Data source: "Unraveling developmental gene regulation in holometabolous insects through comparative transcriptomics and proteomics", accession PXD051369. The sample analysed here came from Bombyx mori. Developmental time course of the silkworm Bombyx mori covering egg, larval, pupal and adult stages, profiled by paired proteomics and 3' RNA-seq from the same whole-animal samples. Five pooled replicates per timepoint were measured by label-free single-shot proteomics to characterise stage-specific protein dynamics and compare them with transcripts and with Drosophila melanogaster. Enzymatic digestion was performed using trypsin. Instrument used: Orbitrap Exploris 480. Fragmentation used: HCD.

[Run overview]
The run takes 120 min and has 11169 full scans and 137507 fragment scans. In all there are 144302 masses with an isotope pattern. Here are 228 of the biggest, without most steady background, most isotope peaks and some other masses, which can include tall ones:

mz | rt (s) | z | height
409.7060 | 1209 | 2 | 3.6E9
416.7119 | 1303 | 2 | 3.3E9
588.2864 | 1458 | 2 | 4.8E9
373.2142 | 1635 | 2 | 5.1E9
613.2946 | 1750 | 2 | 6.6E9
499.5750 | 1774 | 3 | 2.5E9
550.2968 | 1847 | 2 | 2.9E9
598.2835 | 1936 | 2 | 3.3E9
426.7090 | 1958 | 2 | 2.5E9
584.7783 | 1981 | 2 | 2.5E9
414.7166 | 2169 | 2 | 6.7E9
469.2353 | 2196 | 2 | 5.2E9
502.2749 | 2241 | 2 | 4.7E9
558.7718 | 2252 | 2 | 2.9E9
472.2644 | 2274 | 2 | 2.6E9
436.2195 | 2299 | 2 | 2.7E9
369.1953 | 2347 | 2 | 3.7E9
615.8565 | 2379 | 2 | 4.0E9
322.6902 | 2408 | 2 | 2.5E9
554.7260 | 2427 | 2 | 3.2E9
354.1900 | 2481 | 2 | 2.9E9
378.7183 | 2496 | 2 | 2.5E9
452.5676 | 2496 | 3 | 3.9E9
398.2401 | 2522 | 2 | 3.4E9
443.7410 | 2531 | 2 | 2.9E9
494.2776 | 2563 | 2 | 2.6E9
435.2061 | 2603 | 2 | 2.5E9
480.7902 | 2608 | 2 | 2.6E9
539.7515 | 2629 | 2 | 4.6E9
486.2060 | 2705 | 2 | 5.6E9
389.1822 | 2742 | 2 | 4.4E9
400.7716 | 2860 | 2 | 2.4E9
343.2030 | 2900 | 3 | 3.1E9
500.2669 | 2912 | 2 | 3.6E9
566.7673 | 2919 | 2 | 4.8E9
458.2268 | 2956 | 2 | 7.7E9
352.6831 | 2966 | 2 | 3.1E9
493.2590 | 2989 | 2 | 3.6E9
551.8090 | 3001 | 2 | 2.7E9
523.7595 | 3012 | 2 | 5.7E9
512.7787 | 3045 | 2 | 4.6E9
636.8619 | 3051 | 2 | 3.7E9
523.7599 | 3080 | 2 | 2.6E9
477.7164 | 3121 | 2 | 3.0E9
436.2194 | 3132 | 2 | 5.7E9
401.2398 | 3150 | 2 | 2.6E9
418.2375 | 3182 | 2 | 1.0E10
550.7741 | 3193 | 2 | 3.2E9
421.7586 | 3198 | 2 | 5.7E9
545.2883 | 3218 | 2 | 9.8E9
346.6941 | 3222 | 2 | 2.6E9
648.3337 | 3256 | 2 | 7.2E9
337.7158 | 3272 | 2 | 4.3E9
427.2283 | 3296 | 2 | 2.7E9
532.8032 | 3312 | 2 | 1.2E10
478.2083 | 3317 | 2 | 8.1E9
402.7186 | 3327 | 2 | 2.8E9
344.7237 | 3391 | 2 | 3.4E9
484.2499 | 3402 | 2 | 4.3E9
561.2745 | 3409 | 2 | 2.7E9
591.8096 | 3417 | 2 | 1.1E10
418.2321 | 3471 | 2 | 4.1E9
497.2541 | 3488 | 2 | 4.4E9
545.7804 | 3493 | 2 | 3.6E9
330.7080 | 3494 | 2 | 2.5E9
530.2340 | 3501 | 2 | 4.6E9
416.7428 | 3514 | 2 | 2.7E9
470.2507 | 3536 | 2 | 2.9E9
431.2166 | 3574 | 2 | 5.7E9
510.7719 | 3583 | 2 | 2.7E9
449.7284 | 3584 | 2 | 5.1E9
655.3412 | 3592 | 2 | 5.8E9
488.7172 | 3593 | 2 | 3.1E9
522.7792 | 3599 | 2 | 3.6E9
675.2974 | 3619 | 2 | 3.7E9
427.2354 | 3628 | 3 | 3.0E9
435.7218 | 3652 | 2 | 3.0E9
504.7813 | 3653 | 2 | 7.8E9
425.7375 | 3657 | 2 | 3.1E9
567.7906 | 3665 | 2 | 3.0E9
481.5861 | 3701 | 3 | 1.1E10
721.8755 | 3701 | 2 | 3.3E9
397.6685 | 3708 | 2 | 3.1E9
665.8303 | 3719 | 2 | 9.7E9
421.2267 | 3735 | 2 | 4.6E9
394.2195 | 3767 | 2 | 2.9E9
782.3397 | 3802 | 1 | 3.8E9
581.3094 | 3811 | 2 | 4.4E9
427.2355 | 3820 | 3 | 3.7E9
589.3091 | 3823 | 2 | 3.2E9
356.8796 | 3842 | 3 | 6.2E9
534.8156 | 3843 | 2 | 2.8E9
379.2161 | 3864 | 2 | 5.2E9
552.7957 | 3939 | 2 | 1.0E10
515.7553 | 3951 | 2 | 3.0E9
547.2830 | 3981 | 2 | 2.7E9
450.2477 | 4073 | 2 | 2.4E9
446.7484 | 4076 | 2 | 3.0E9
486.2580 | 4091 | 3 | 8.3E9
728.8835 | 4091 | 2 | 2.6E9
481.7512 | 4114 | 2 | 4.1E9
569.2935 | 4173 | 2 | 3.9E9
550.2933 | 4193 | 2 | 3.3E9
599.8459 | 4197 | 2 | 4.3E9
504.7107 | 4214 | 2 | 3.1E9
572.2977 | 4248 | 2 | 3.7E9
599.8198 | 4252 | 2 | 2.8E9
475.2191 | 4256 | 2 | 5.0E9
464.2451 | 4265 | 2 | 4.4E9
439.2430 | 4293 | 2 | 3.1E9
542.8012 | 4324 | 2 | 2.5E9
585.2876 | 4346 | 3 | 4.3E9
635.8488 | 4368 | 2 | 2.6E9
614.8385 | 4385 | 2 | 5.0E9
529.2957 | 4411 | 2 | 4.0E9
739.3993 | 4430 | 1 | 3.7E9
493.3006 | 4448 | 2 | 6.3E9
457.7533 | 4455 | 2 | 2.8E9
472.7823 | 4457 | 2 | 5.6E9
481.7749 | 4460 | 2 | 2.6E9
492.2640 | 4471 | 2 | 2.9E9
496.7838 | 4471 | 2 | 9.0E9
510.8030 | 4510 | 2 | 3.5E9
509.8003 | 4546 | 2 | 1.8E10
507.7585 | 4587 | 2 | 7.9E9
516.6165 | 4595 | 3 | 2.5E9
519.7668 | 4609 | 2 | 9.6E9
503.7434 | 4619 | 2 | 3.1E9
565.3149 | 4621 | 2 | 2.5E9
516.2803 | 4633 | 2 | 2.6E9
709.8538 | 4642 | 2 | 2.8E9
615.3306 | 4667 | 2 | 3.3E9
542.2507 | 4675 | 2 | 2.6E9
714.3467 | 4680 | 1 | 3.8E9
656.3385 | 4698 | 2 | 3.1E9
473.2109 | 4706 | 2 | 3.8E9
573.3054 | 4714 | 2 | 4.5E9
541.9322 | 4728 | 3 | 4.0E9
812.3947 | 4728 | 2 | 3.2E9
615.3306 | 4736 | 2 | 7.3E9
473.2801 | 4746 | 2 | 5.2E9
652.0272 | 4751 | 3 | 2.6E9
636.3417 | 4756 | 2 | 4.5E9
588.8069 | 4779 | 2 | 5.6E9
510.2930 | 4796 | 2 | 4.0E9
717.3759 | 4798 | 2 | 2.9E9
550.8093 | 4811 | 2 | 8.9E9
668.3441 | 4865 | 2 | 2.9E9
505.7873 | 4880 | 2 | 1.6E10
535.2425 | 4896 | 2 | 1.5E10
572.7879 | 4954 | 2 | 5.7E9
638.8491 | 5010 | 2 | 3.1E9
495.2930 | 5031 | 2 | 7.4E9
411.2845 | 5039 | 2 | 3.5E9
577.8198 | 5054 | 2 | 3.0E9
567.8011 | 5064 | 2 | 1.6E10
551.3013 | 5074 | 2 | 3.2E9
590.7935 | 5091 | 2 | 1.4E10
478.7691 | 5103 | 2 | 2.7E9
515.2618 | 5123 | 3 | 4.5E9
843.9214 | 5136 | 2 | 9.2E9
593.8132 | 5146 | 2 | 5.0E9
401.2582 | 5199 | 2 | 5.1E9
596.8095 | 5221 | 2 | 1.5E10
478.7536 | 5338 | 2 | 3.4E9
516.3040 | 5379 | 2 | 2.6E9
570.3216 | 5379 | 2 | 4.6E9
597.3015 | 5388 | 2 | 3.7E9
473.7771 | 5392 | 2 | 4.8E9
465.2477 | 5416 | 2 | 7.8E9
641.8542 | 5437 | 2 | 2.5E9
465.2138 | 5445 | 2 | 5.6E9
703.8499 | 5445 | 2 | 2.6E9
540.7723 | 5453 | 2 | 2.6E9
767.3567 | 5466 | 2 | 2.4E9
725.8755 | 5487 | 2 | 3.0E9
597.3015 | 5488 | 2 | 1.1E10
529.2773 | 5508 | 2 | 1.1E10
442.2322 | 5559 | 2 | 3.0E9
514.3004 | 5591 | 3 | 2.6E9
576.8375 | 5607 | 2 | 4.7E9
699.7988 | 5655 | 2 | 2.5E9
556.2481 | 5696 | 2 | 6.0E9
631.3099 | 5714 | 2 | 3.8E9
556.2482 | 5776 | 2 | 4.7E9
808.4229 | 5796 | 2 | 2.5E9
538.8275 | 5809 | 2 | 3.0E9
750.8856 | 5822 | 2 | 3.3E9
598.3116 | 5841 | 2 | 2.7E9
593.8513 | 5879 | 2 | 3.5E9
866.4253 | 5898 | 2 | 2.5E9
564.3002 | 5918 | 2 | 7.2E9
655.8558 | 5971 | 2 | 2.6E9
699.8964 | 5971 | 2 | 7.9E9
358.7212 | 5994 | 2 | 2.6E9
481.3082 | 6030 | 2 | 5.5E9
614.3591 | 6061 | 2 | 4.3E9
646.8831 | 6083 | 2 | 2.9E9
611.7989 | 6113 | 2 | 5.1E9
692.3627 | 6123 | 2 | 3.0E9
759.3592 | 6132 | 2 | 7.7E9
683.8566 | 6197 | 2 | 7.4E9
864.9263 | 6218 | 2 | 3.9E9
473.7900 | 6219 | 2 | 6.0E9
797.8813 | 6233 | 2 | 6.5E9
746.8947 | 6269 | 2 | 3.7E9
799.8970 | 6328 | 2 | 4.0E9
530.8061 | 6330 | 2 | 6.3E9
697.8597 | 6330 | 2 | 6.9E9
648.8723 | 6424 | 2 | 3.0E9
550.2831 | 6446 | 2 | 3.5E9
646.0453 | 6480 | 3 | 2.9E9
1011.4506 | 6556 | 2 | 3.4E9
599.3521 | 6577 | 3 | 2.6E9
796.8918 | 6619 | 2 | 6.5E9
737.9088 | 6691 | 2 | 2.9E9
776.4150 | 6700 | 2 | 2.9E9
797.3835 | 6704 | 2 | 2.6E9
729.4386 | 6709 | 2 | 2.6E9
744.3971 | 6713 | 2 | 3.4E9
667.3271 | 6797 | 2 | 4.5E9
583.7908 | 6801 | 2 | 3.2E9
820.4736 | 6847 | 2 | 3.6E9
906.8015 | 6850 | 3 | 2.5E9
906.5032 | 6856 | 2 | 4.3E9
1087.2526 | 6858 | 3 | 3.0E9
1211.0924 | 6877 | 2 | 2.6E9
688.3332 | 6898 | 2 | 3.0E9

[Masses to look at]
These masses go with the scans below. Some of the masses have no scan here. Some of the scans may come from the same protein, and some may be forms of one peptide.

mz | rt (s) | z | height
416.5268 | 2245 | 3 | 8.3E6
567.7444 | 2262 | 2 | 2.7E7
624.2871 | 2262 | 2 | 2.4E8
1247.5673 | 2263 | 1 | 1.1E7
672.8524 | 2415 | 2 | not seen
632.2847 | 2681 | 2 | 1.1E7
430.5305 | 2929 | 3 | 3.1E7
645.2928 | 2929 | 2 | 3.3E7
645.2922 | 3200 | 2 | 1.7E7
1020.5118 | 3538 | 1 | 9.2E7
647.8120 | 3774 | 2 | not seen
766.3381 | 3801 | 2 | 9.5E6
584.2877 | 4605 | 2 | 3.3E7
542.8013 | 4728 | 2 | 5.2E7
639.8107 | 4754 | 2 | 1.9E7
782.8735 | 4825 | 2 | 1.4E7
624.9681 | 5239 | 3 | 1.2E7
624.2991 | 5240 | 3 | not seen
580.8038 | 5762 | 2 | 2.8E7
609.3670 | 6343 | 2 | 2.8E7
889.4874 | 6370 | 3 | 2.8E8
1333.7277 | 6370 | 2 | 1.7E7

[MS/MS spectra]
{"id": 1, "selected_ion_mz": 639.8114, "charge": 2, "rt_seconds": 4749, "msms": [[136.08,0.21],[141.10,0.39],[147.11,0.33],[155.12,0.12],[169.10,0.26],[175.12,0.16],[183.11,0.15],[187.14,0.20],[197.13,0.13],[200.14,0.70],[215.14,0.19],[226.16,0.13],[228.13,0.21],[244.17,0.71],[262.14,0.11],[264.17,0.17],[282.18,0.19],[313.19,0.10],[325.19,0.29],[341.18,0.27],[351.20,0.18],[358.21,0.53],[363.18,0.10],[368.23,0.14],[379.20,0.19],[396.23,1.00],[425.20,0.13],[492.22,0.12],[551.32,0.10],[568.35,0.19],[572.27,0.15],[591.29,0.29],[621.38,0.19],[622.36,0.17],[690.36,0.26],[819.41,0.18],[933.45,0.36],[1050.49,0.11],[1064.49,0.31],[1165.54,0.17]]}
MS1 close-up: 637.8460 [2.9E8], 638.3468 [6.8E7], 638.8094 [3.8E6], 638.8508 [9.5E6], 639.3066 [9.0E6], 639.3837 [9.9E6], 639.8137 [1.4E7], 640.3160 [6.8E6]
Matched peaks: 175.12: y1, 187.14: a2, 197.13: b2-H2O, 215.14: b2, 363.18: y3, 492.22: y4, 591.29: y5, 690.36: y6, 819.41: y7, 933.45: y8, 1064.49: y9, 1165.54: y10
Top hit: ITMNEVVEMGR
ID confidence: secure
Source protein: Fatty acyl-CoA reductase (A0A8R1WMQ3)

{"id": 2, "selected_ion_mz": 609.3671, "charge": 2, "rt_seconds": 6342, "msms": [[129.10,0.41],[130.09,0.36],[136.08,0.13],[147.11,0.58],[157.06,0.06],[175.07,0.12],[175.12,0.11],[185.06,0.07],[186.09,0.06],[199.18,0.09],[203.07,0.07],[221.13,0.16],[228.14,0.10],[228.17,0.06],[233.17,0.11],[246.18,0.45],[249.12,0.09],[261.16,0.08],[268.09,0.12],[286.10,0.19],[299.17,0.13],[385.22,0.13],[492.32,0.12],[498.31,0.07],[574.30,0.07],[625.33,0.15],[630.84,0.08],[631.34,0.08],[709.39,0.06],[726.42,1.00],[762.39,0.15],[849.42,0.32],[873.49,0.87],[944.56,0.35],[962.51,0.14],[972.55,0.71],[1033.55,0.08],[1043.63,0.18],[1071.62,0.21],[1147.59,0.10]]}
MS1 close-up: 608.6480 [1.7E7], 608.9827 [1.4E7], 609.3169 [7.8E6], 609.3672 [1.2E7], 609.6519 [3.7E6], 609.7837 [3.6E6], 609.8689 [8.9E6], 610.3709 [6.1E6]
Matched peaks: 129.10: y1-H2O, 130.09: y1-NH3, 147.11: y1, 246.18: y2, 385.22: b3, 492.32: y4, 498.31: b4, 709.39: b6-NH3, 726.42: b6, 873.49: b7, 944.56: a8, 972.55: b8, 1043.63: a9, 1071.62: b9
Top hit: RLDILDFVVK
ID confidence: secure
Source protein: Fatty acyl-CoA reductase (A0A8R1WMQ3)
Probable co-eluting peptide: DSTFLLNALSHSSYIR (3+, m/z 608.65): 175.12: y1, 203.07: b2, 625.33: y5, 762.39: y6, 849.42: y7, 962.51: y8, 1033.55: y9, 1147.59: y10

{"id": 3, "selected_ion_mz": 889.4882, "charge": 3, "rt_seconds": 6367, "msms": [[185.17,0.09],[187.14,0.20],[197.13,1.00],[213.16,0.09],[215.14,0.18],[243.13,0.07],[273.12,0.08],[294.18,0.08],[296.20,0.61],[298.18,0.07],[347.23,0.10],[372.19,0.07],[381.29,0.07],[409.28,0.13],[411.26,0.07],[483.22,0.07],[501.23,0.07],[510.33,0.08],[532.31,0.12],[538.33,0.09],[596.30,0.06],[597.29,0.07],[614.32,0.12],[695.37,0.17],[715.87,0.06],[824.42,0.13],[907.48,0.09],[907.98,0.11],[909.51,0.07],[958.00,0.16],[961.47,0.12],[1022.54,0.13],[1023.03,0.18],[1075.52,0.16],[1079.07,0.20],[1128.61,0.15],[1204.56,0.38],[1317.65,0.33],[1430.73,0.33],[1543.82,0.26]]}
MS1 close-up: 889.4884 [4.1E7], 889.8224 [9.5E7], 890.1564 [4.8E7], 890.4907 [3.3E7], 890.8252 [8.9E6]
Matched peaks: 185.17: int. VL-CO, 187.14: a2, 197.13: b2-H2O, 213.16: int. VL, 215.14: b2, 243.13: int. LE, 273.12: int. TGN, 294.18: b3-H2O, 296.20: int. PVV, 298.18: int. TPV, 347.23: y3, 372.19: int. TGNV, 409.28: int. PVVL, 411.26: b4, 510.33: b5, 532.31: y5, 695.37: y6, 715.87: y12++, 824.42: y7, 907.48: y16++, 907.98: y16++ M+1, 958.00: y17++, 961.47: y8, 1075.52: y9, 1079.07: y19++, 1128.61: y20++, 1204.56: y10, 1317.65: y11, 1430.73: y12, 1543.82: y13
Top hit: LTPVVLETGNVLLIENHEYGQSLK
ID confidence: secure
Source protein: Paralytic peptide binding protein 2 (PPBP2, B5BSX5)

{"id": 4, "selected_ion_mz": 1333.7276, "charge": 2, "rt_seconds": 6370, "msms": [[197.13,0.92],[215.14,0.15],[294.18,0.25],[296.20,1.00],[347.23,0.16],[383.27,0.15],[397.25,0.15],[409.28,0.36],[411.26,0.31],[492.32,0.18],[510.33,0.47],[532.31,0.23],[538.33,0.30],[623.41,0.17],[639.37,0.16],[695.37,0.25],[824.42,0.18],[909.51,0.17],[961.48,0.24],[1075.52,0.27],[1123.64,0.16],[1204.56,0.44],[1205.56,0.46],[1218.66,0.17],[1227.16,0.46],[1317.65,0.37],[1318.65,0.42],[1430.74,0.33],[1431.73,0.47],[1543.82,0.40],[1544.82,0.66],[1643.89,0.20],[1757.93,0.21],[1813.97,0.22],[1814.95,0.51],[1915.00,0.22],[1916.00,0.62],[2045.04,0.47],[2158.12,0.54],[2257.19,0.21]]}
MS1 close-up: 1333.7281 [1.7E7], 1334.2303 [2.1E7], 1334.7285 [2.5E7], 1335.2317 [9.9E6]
Same neutral mass as scan 3, at another charge and at about the same time. The peaks in common include that scan's y6, y7, y8, y9, y10, y11, y12 and y13.
Matched peaks: 197.13: b2-H2O, 215.14: b2, 294.18: b3-H2O, 296.20: int. PVV, 347.23: y3, 383.27: a4, 397.25: int. TPVV, 409.28: int. PVVL, 411.26: b4, 492.32: b5-H2O, 510.33: b5, 532.31: y5, 538.33: int. PVVLE, 623.41: b6, 639.37: int. PVVLET, 695.37: y6, 824.42: y7, 961.48: y8, 1075.52: y9, 1123.64: b11, 1204.56: y10, 1205.56: y10 M+1, 1317.65: y11, 1318.65: y11 M+1, 1430.74: y12, 1431.73: y12 M+1, 1543.82: y13, 1544.82: y13 M+1, 1915.00: y17
Top hit: LTPVVLETGNVLLIENHEYGQSLK
ID confidence: secure
Source protein: Paralytic peptide binding protein 2 (PPBP2, B5BSX5)

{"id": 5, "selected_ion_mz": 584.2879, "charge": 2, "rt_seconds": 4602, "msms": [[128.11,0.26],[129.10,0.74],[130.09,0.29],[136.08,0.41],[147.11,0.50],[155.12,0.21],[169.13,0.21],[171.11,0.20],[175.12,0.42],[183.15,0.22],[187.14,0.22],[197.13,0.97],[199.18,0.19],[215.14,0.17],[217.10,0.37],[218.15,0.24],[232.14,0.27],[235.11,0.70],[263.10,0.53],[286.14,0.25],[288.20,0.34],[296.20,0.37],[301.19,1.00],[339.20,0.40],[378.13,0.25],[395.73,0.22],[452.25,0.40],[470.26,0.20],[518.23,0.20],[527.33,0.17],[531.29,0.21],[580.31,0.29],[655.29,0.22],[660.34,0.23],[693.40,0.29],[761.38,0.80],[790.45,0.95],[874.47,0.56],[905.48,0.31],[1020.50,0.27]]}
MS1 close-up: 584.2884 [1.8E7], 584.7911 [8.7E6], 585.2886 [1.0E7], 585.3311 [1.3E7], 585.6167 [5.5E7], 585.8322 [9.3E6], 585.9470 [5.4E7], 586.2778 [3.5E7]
Matched peaks: 129.10: y1-H2O, 130.09: y1-NH3, 136.08: immonium Y, 147.11: y1, 218.15: y2, 235.11: a2, 263.10: b2, 339.20: int. PLQ, 378.13: b3, 395.73: y7++, 452.25: y4, 580.31: y5, 693.40: y6, 790.45: y7, 905.48: y8, 1020.50: y9
Top hit: FDDPLQYAAK
ID confidence: secure
Source protein: Fatty acyl-CoA reductase (A0A8R1WMQ3)

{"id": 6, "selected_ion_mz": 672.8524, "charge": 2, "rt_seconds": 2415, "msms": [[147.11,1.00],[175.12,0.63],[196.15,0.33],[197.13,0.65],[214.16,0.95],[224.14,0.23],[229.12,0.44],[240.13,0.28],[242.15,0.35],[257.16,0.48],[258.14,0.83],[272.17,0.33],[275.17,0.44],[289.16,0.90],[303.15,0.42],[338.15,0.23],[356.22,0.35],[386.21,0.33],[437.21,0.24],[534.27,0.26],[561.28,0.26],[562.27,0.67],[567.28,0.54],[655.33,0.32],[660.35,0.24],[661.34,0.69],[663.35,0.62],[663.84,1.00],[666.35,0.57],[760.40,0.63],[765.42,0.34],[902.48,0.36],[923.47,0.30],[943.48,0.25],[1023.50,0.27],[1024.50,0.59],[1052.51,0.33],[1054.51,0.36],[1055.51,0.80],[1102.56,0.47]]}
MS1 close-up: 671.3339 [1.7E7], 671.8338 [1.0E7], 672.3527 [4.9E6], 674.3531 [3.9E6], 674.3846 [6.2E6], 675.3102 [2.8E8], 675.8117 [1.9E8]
Matched peaks: 147.11: y1, 214.16: a2, 224.14: b2-H2O, 242.15: b2, 257.16: y2-H2O, 258.14: y2-NH3, 275.17: y2, 338.15: int. AEH, 386.21: y3-H2O, 437.21: int. AEHV, 561.28: b5-H2O, 562.27: b5-NH3, 567.28: y4, 660.35: b6-H2O, 661.34: b6-NH3, 663.35: precursor-H2O++, 663.84: precursor-NH3++, 666.35: y5, 760.40: b7-NH3, 765.42: y6, 902.48: y7, 923.47: b8-NH3, 1052.51: b9-NH3, 1102.56: y9
Top hit: QLAEHVVYEQK via the M+1 peak
ID confidence: secure
Source protein: Fatty acyl-CoA reductase (A0A8R1WMQ3)

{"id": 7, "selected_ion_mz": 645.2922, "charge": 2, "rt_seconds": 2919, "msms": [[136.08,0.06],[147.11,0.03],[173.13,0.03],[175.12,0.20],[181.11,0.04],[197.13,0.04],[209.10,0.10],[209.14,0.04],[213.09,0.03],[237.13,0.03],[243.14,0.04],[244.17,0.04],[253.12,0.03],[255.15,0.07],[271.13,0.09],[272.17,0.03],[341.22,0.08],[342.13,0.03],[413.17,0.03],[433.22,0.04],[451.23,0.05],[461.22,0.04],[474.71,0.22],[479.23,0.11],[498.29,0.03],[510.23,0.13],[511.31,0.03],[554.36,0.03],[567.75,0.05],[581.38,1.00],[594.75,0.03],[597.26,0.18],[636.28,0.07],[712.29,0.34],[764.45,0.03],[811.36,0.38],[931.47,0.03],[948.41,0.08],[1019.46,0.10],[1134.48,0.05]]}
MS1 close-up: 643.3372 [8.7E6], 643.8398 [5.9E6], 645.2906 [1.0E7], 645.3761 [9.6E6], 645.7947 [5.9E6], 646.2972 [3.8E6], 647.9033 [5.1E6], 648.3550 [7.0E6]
Matched peaks: 136.08: immonium Y, 175.12: y1, 181.11: int. AH-CO, 209.10: int. AH, 209.14: int. HV-CO, 237.13: int. HV, 243.14: a2, 253.12: b2-H2O, 271.13: b2, 451.23: a4, 461.22: b4-H2O, 474.71: y8++, 479.23: b4, 510.23: y4, 567.75: y10++, 597.26: y5, 636.28: precursor-H2O++, 712.29: y6, 811.36: y7, 1019.46: y9, 1134.48: y10
Top hit: (ac)-LDAHVDSYGDR
ID confidence: probable
Source protein: Paralytic peptide binding protein 2 (PPBP2, B5BSX5)

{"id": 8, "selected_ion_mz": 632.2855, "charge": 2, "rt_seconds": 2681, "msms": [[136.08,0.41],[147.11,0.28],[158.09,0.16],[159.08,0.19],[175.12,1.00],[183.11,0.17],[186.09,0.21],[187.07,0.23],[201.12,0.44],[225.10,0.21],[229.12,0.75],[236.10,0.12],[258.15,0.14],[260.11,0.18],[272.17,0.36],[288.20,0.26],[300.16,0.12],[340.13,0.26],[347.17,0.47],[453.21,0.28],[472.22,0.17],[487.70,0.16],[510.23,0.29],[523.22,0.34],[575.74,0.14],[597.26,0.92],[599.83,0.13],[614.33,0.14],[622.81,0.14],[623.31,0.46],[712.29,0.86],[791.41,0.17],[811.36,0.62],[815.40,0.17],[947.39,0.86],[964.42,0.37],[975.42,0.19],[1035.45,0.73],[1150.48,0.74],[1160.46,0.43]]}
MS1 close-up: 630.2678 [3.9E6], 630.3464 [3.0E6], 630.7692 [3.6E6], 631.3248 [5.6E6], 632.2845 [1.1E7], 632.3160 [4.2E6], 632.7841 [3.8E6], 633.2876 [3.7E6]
Against scan 7, this peptide measures about 26.01 Da lighter. Recurring here: that scan's y1, y4, y5, y6 and y7. Moved by the same mass: scan 7's b4 to 453.21.
Matched peaks: 136.08: immonium Y, 158.09: y1-NH3, 159.08: int. DA-CO, 175.12: y1, 187.07: int. DA, 201.12: a2, 225.10: int. AH(ox), 229.12: b2, 300.16: b3, 340.13: int. DAH(ox), 347.17: y3, 453.21: b4, 510.23: y4, 575.74: y10++, 597.26: y5, 712.29: y6, 811.36: y7, 947.39: y8-NH3, 964.42: y8, 1035.45: y9, 1150.48: y10
Top hit: LDAH(ox)VDSYGDR
ID confidence: probable
Source protein: Paralytic peptide binding protein 2 (PPBP2, B5BSX5)

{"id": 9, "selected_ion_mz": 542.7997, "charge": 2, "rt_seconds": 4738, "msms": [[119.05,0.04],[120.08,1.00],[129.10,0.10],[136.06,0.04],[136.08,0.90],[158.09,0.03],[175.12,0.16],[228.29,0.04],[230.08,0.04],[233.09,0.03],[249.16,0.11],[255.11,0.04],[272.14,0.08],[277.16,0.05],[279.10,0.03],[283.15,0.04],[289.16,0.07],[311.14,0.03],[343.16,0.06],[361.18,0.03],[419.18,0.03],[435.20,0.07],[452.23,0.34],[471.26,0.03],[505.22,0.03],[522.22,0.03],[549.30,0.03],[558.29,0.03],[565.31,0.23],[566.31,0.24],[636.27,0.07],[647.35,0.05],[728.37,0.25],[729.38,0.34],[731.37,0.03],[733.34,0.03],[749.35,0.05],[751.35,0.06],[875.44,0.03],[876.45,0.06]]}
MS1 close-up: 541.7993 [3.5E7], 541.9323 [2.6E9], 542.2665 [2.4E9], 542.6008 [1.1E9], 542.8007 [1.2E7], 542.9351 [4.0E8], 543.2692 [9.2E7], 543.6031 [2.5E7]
Matched peaks: none
Top hit: no confident match
Several fragments fit a peptide of similar m/z: YDKDNLFYIYNR (3+, m/z 541.93): 175.12: y1, 279.10: b2, 289.16: y2, 452.23: y3, 522.22: b4, 565.31: y4, 636.27: b5, 728.37: y5, 749.35: b6, 875.44: y6

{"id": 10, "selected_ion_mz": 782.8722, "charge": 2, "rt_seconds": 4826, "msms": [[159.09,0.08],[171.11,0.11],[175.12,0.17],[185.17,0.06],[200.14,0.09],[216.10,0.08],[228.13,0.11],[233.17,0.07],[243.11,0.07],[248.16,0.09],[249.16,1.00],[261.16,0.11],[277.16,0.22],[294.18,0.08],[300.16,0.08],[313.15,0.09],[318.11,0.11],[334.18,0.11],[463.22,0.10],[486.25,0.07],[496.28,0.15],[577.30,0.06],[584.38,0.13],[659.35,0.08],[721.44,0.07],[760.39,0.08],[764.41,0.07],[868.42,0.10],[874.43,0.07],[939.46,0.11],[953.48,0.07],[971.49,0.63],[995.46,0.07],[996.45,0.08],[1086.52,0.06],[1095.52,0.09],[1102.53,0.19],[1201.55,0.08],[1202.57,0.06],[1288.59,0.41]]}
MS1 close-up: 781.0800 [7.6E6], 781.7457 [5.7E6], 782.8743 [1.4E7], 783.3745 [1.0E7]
Matched peaks: 171.11: int. IG, 216.10: int. NT, 248.16: y2, 249.16: a2, 277.16: b2, 300.16: int. IGE, 313.15: int. PNT, 318.11: int. GEM, 334.18: b3, 463.22: b4, 486.25: y8++, 496.28: y4, 659.35: y5, 760.39: y6, 874.43: y7, 953.48: y8-H2O, 971.49: y8, 1102.53: y9, 1288.59: y11
Top hit: YIGEMPNTYTFTK
ID confidence: secure
Source protein: Fatty acyl-CoA reductase (A0A8R1WMQ3)

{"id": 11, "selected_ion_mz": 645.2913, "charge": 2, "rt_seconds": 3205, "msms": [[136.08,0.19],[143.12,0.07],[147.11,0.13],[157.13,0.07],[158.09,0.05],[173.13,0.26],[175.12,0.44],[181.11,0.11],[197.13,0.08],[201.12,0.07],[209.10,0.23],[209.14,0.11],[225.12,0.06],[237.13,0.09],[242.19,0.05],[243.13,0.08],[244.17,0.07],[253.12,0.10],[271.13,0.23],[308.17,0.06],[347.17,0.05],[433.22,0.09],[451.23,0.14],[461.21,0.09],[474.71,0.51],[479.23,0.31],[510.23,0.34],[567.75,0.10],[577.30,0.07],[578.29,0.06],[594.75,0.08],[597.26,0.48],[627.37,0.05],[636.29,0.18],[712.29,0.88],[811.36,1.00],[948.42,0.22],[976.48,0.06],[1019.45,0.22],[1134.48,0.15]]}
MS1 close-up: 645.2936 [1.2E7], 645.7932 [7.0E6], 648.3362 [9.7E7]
The same precursor as scan 7, but 5 min later. Shared peaks include that scan's y4, y5, y6, y7, y8++, y9, y10 and y10++.
Matched peaks: 136.08: immonium Y, 158.09: y1-NH3, 175.12: y1, 181.11: int. AH-CO, 209.10: int. AH, 209.14: int. HV-CO, 237.13: int. HV, 243.13: a2, 253.12: b2-H2O, 271.13: b2, 308.17: int. AHV, 347.17: y3, 451.23: a4, 461.21: b4-H2O, 474.71: y8++, 479.23: b4, 510.23: y4, 567.75: y10++, 578.29: b5, 597.26: y5, 636.29: precursor-H2O++, 712.29: y6, 811.36: y7, 948.42: y8, 1019.45: y9, 1134.48: y10
Top hit: (ac)-LDAHVDSYGDR
ID confidence: probable
Source protein: Paralytic peptide binding protein 2 (PPBP2, B5BSX5)

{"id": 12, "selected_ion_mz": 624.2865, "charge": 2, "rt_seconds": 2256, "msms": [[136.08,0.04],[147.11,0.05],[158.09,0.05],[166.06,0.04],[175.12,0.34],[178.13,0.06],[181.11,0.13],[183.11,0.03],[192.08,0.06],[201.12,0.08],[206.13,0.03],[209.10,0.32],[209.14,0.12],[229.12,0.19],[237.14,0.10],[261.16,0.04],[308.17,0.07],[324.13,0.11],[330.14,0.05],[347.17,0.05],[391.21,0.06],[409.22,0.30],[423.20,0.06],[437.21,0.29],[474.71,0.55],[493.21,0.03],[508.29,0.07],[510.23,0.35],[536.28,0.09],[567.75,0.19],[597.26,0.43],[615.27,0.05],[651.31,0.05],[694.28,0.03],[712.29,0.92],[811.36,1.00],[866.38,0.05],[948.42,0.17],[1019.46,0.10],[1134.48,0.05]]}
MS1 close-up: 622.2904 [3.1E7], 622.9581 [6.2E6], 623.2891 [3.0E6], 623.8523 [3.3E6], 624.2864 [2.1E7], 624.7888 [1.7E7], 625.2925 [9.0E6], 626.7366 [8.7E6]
Compared with scan 8, this peptide measures about 16.00 Da lighter. Shared peaks include that scan's b2, y1, y3, y4, y5, y6 and y7. Shifted by that mass, divided by the ion's charge: scan 8's b4 to 437.21, y8 to 948.42, y9 to 1019.46, y10 to 1134.48, y10++ to 567.75.
Matched peaks: 136.08: immonium Y, 158.09: y1-NH3, 175.12: y1, 181.11: int. AH-CO, 201.12: a2, 209.10: int. AH, 209.14: int. HV-CO, 229.12: b2, 237.14: int. HV, 308.17: int. AHV, 324.13: int. DAH, 330.14: y3-NH3, 347.17: y3, 409.22: a4, 423.20: int. DAHV, 437.21: b4, 474.71: y8++, 493.21: y4-NH3, 508.29: a5, 510.23: y4, 536.28: b5, 567.75: y10++, 597.26: y5, 651.31: b6, 694.28: y6-H2O, 712.29: y6, 811.36: y7, 948.42: y8, 1019.46: y9, 1134.48: y10
Top hit: LDAHVDSYGDR
ID confidence: secure
Source protein: Paralytic peptide binding protein 2 (PPBP2, B5BSX5)

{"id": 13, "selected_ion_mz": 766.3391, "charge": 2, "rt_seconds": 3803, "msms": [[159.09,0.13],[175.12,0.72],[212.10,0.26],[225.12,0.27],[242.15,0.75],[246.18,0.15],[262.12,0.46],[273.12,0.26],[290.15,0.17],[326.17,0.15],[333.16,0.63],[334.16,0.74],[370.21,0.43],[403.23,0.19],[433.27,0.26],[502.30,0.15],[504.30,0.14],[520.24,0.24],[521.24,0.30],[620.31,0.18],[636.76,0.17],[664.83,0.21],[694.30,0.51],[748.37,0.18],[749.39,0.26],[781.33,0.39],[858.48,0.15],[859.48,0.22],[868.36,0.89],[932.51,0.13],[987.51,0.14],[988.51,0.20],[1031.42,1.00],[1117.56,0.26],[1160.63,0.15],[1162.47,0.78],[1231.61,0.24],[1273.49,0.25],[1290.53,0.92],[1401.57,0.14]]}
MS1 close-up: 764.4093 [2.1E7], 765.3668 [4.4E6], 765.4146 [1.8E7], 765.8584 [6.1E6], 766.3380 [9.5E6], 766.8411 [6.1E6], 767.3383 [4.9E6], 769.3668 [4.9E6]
Matched peaks: 175.12: y1, 225.12: b2-NH3, 242.15: b2, 273.12: y2-NH3, 290.15: y2, 370.21: b3, 636.76: y10-H2O++, 694.30: y5, 781.33: y6, 868.36: y7, 1031.42: y8, 1162.47: y9, 1273.49: y10-NH3, 1290.53: y10, 1401.57: y11-NH3
Top hit: LQQMYSSPC(cam)FDR
ID confidence: secure
Source protein: Fatty acyl-CoA reductase (A0A8R1WMQ3)

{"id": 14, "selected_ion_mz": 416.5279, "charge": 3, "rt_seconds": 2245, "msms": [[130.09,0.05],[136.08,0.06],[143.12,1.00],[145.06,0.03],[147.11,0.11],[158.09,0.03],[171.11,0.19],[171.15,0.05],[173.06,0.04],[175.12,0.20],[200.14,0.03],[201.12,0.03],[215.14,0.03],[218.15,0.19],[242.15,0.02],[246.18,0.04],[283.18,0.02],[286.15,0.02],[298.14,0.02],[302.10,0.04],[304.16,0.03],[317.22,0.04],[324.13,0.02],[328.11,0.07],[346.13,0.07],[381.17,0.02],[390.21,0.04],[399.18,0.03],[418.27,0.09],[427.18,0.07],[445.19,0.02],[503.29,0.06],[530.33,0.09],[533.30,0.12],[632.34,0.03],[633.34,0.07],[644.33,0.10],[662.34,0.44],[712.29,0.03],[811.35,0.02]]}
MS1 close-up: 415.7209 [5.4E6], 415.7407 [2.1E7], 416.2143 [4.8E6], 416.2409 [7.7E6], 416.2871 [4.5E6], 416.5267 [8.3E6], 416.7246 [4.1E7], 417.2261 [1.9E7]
The same neutral mass as scan 12, at another charge and at about the same time. Shared peaks include that scan's y1, y6 and y7.
Matched peaks: 136.08: immonium Y, 158.09: y1-NH3, 175.12: y1, 201.12: a2, 712.29: y6, 811.35: y7
Top hit: LDAHVDSYGDR
ID confidence: probable
Source protein: Paralytic peptide binding protein 2 (PPBP2, B5BSX5)

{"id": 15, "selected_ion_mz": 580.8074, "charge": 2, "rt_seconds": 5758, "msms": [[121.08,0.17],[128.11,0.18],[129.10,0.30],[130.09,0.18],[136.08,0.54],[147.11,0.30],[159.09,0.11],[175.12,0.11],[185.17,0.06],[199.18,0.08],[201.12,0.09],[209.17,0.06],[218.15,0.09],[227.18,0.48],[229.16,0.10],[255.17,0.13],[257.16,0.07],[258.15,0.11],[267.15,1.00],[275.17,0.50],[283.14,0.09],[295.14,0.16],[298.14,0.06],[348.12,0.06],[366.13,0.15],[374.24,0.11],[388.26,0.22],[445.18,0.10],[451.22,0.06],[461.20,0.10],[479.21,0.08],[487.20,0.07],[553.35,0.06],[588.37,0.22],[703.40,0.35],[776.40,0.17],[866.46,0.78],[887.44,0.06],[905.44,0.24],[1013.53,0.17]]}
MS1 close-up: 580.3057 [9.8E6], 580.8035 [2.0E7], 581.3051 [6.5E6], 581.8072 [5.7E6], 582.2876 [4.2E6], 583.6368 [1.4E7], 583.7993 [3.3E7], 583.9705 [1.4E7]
Matched peaks: 129.10: y1-H2O, 130.09: y1-NH3, 136.08: immonium Y, 147.11: y1, 199.18: int. LI-CO, 201.12: y2-NH3, 218.15: y2, 227.18: int. LI, 257.16: y3-H2O, 258.15: y3-NH3, 267.15: a2, 275.17: y3, 295.14: b2, 348.12: int. YDS-H2O, 366.13: int. YDS, 388.26: y4, 479.21: int. YDSL, 588.37: y6, 703.40: y7, 866.46: y8, 1013.53: y9
Top hit: FFYDSLIGAK
ID confidence: probable
Source protein: Fatty acyl-CoA reductase (A0A8R1WMQ3)

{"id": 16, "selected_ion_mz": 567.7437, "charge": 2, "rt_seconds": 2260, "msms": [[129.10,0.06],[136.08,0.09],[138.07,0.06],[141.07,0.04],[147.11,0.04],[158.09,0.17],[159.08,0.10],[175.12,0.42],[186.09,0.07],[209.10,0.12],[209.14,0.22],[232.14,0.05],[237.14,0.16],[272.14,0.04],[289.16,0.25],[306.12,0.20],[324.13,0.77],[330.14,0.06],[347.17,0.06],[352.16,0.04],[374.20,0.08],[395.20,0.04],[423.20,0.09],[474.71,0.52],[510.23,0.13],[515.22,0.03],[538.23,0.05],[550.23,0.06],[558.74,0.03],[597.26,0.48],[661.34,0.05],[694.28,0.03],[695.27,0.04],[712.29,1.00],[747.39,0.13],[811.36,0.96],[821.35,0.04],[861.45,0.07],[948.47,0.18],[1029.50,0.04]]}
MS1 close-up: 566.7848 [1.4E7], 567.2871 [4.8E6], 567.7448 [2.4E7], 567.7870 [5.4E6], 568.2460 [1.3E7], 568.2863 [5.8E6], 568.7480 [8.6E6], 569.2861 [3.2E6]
Compared with scan 12, this peptide measures about 113.09 Da lighter. The two peak together, so the shorter may have broken off the longer in the ion source. Shared peaks include that scan's y1, y3, y4, y5, y6, y7 and y8++. Shifted by that mass: scan 12's b4 to 324.13 (b3 here), b5 to 423.20 (b4 here), b6 to 538.23 (b5 here).
Matched peaks: 136.08: immonium Y, 158.09: y1-NH3, 159.08: a2, 175.12: y1, 209.10: int. AH, 209.14: int. HV-CO, 237.14: int. HV, 272.14: y2-H2O, 306.12: b3-H2O, 324.13: b3, 330.14: y3-NH3, 347.17: y3, 352.16: int. HVD, 395.20: a4, 423.20: b4, 474.71: y8++, 510.23: y4, 538.23: b5, 558.74: precursor-H2O++, 597.26: y5, 694.28: y6-H2O, 695.27: y6-NH3, 712.29: y6, 811.36: y7
Top hit: DAHVDSYGDR
ID confidence: secure
Source protein: Paralytic peptide binding protein 2 (PPBP2, B5BSX5)

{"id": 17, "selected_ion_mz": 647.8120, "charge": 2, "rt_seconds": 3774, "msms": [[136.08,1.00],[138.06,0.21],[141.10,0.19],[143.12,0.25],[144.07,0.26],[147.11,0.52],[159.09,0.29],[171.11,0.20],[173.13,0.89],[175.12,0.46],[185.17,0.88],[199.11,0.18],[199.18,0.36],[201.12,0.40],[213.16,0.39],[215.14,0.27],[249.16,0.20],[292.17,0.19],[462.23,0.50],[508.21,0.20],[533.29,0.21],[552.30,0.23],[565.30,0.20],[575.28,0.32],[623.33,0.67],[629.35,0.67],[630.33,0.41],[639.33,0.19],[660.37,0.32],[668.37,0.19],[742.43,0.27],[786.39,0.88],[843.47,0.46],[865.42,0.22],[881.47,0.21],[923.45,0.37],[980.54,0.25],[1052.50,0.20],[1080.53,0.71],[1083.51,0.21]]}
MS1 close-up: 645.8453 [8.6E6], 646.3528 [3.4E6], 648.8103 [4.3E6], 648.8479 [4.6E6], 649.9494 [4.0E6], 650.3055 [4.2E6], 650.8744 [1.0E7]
Compared with scan 1, the neutral mass is about 16.00 Da heavier. Recurring here: scan 1's b2 and y1. Moved by the same mass: that scan's y4 to 508.21.
Matched peaks: 175.12: y1, 215.14: b2, 508.21: y4
Top hit: ITMNEVVEM(ox)GR
ID confidence: favoured
Could also be: ITM(ox)NEVVEMGR - outside chance
Too few site-determining ions to place the modification firmly.
Source protein: Fatty acyl-CoA reductase (A0A8R1WMQ3)

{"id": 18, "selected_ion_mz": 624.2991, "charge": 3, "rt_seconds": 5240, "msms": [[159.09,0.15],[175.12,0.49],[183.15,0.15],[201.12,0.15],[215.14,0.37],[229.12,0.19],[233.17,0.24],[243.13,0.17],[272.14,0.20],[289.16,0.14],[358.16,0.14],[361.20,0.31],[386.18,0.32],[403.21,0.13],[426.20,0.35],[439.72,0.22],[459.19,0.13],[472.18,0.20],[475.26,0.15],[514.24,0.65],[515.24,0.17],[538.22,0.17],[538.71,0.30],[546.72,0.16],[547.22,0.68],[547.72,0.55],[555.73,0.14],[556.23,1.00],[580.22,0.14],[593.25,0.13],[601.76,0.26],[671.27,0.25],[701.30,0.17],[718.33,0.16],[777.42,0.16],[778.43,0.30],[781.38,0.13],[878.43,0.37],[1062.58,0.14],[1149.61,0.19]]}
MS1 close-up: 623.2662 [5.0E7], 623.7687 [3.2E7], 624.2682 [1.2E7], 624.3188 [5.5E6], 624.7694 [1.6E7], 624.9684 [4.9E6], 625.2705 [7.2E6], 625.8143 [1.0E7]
Matched peaks: 159.09: immonium W, 175.12: y1, 201.12: a2, 229.12: b2, 358.16: int. EEV, 361.20: y2, 439.72: y7++, 781.38: y6, 878.43: y7
Top hit: EVIEEVMYPPHADWR
ID confidence: uncertain
Could also be: ELVEEVMYPPHADWR - outside chance
Another sequence also explains some of the peaks.

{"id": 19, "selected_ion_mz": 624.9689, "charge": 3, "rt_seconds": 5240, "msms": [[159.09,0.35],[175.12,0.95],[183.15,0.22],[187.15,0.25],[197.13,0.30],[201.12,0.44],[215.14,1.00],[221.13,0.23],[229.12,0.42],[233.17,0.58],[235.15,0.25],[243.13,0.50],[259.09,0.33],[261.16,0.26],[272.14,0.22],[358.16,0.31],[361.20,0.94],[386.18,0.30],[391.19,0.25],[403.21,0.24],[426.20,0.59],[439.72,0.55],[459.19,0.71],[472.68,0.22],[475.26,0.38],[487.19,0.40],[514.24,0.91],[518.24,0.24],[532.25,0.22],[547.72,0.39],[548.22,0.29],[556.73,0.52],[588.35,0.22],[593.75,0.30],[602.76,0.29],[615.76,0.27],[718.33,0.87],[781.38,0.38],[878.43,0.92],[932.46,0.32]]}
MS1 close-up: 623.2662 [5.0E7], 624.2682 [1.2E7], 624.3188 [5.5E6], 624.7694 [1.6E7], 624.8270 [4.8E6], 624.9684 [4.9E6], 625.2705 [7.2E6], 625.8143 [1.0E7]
Matched peaks: 159.09: immonium W, 175.12: y1, 215.14: a2, 243.13: b2, 358.16: int. VEE, 361.20: y2, 391.19: y6++, 439.72: y7++, 518.24: int. PPHAD, 781.38: y6, 878.43: y7
Top hit: ELVEEVMYPPHADWR via the M+2 peak
ID confidence: favoured
Source protein: Fatty acyl-CoA reductase (A0A8R1WMQ3), if the peptide is right

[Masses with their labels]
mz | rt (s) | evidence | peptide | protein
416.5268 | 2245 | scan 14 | LDAHVDSYGDR | PPBP2
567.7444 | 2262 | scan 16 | DAHVDSYGDR | PPBP2
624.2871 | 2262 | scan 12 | LDAHVDSYGDR | PPBP2
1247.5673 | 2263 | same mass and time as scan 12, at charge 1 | LDAHVDSYGDR | PPBP2
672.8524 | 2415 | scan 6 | QLAEHVVYEQK via the M+1 peak | Fatty acyl-CoA reductase (A0A8R1WMQ3)
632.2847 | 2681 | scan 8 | LDAH(ox)VDSYGDR | PPBP2
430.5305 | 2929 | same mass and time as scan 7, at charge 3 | (ac)-LDAHVDSYGDR | PPBP2
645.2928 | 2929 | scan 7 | (ac)-LDAHVDSYGDR | PPBP2
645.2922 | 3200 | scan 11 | (ac)-LDAHVDSYGDR | PPBP2
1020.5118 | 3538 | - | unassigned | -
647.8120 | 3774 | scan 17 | ITMNEVVEM(ox)GR (site uncertain) | Fatty acyl-CoA reductase (A0A8R1WMQ3)
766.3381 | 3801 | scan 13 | LQQMYSSPC(cam)FDR | Fatty acyl-CoA reductase (A0A8R1WMQ3)
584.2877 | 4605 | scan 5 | FDDPLQYAAK | Fatty acyl-CoA reductase (A0A8R1WMQ3)
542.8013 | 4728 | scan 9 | unassigned | -
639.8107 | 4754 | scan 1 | ITMNEVVEMGR | Fatty acyl-CoA reductase (A0A8R1WMQ3)
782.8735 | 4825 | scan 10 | YIGEMPNTYTFTK | Fatty acyl-CoA reductase (A0A8R1WMQ3)
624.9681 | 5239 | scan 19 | ELVEEVMYPPHADWR via the M+2 peak (uncertain) | Fatty acyl-CoA reductase (A0A8R1WMQ3), if the peptide is right
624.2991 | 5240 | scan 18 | EVIEEVMYPPHADWR (uncertain) | -
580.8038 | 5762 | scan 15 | FFYDSLIGAK | Fatty acyl-CoA reductase (A0A8R1WMQ3)
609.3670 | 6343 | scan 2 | RLDILDFVVK | Fatty acyl-CoA reductase (A0A8R1WMQ3)
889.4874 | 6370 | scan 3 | LTPVVLETGNVLLIENHEYGQSLK | PPBP2
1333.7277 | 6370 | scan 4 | LTPVVLETGNVLLIENHEYGQSLK | PPBP2

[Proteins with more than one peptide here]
- Scans 1, 2, 5, 6, 10, 13, 15 and 17: 7 peptides of Fatty acyl-CoA reductase (A0A8R1WMQ3). These scans cover residues 59-70, 121-130, 200-223, 320-330, 440-449 and 469-478 of its 508 residues. Scan 19 may belong here too.
- Scans 3, 4, 7, 8, 11, 12, 14 and 16: 3 peptides of Paralytic peptide binding protein 2 (PPBP2, B5BSX5). These scans cover residues 363-397 of its 421 residues.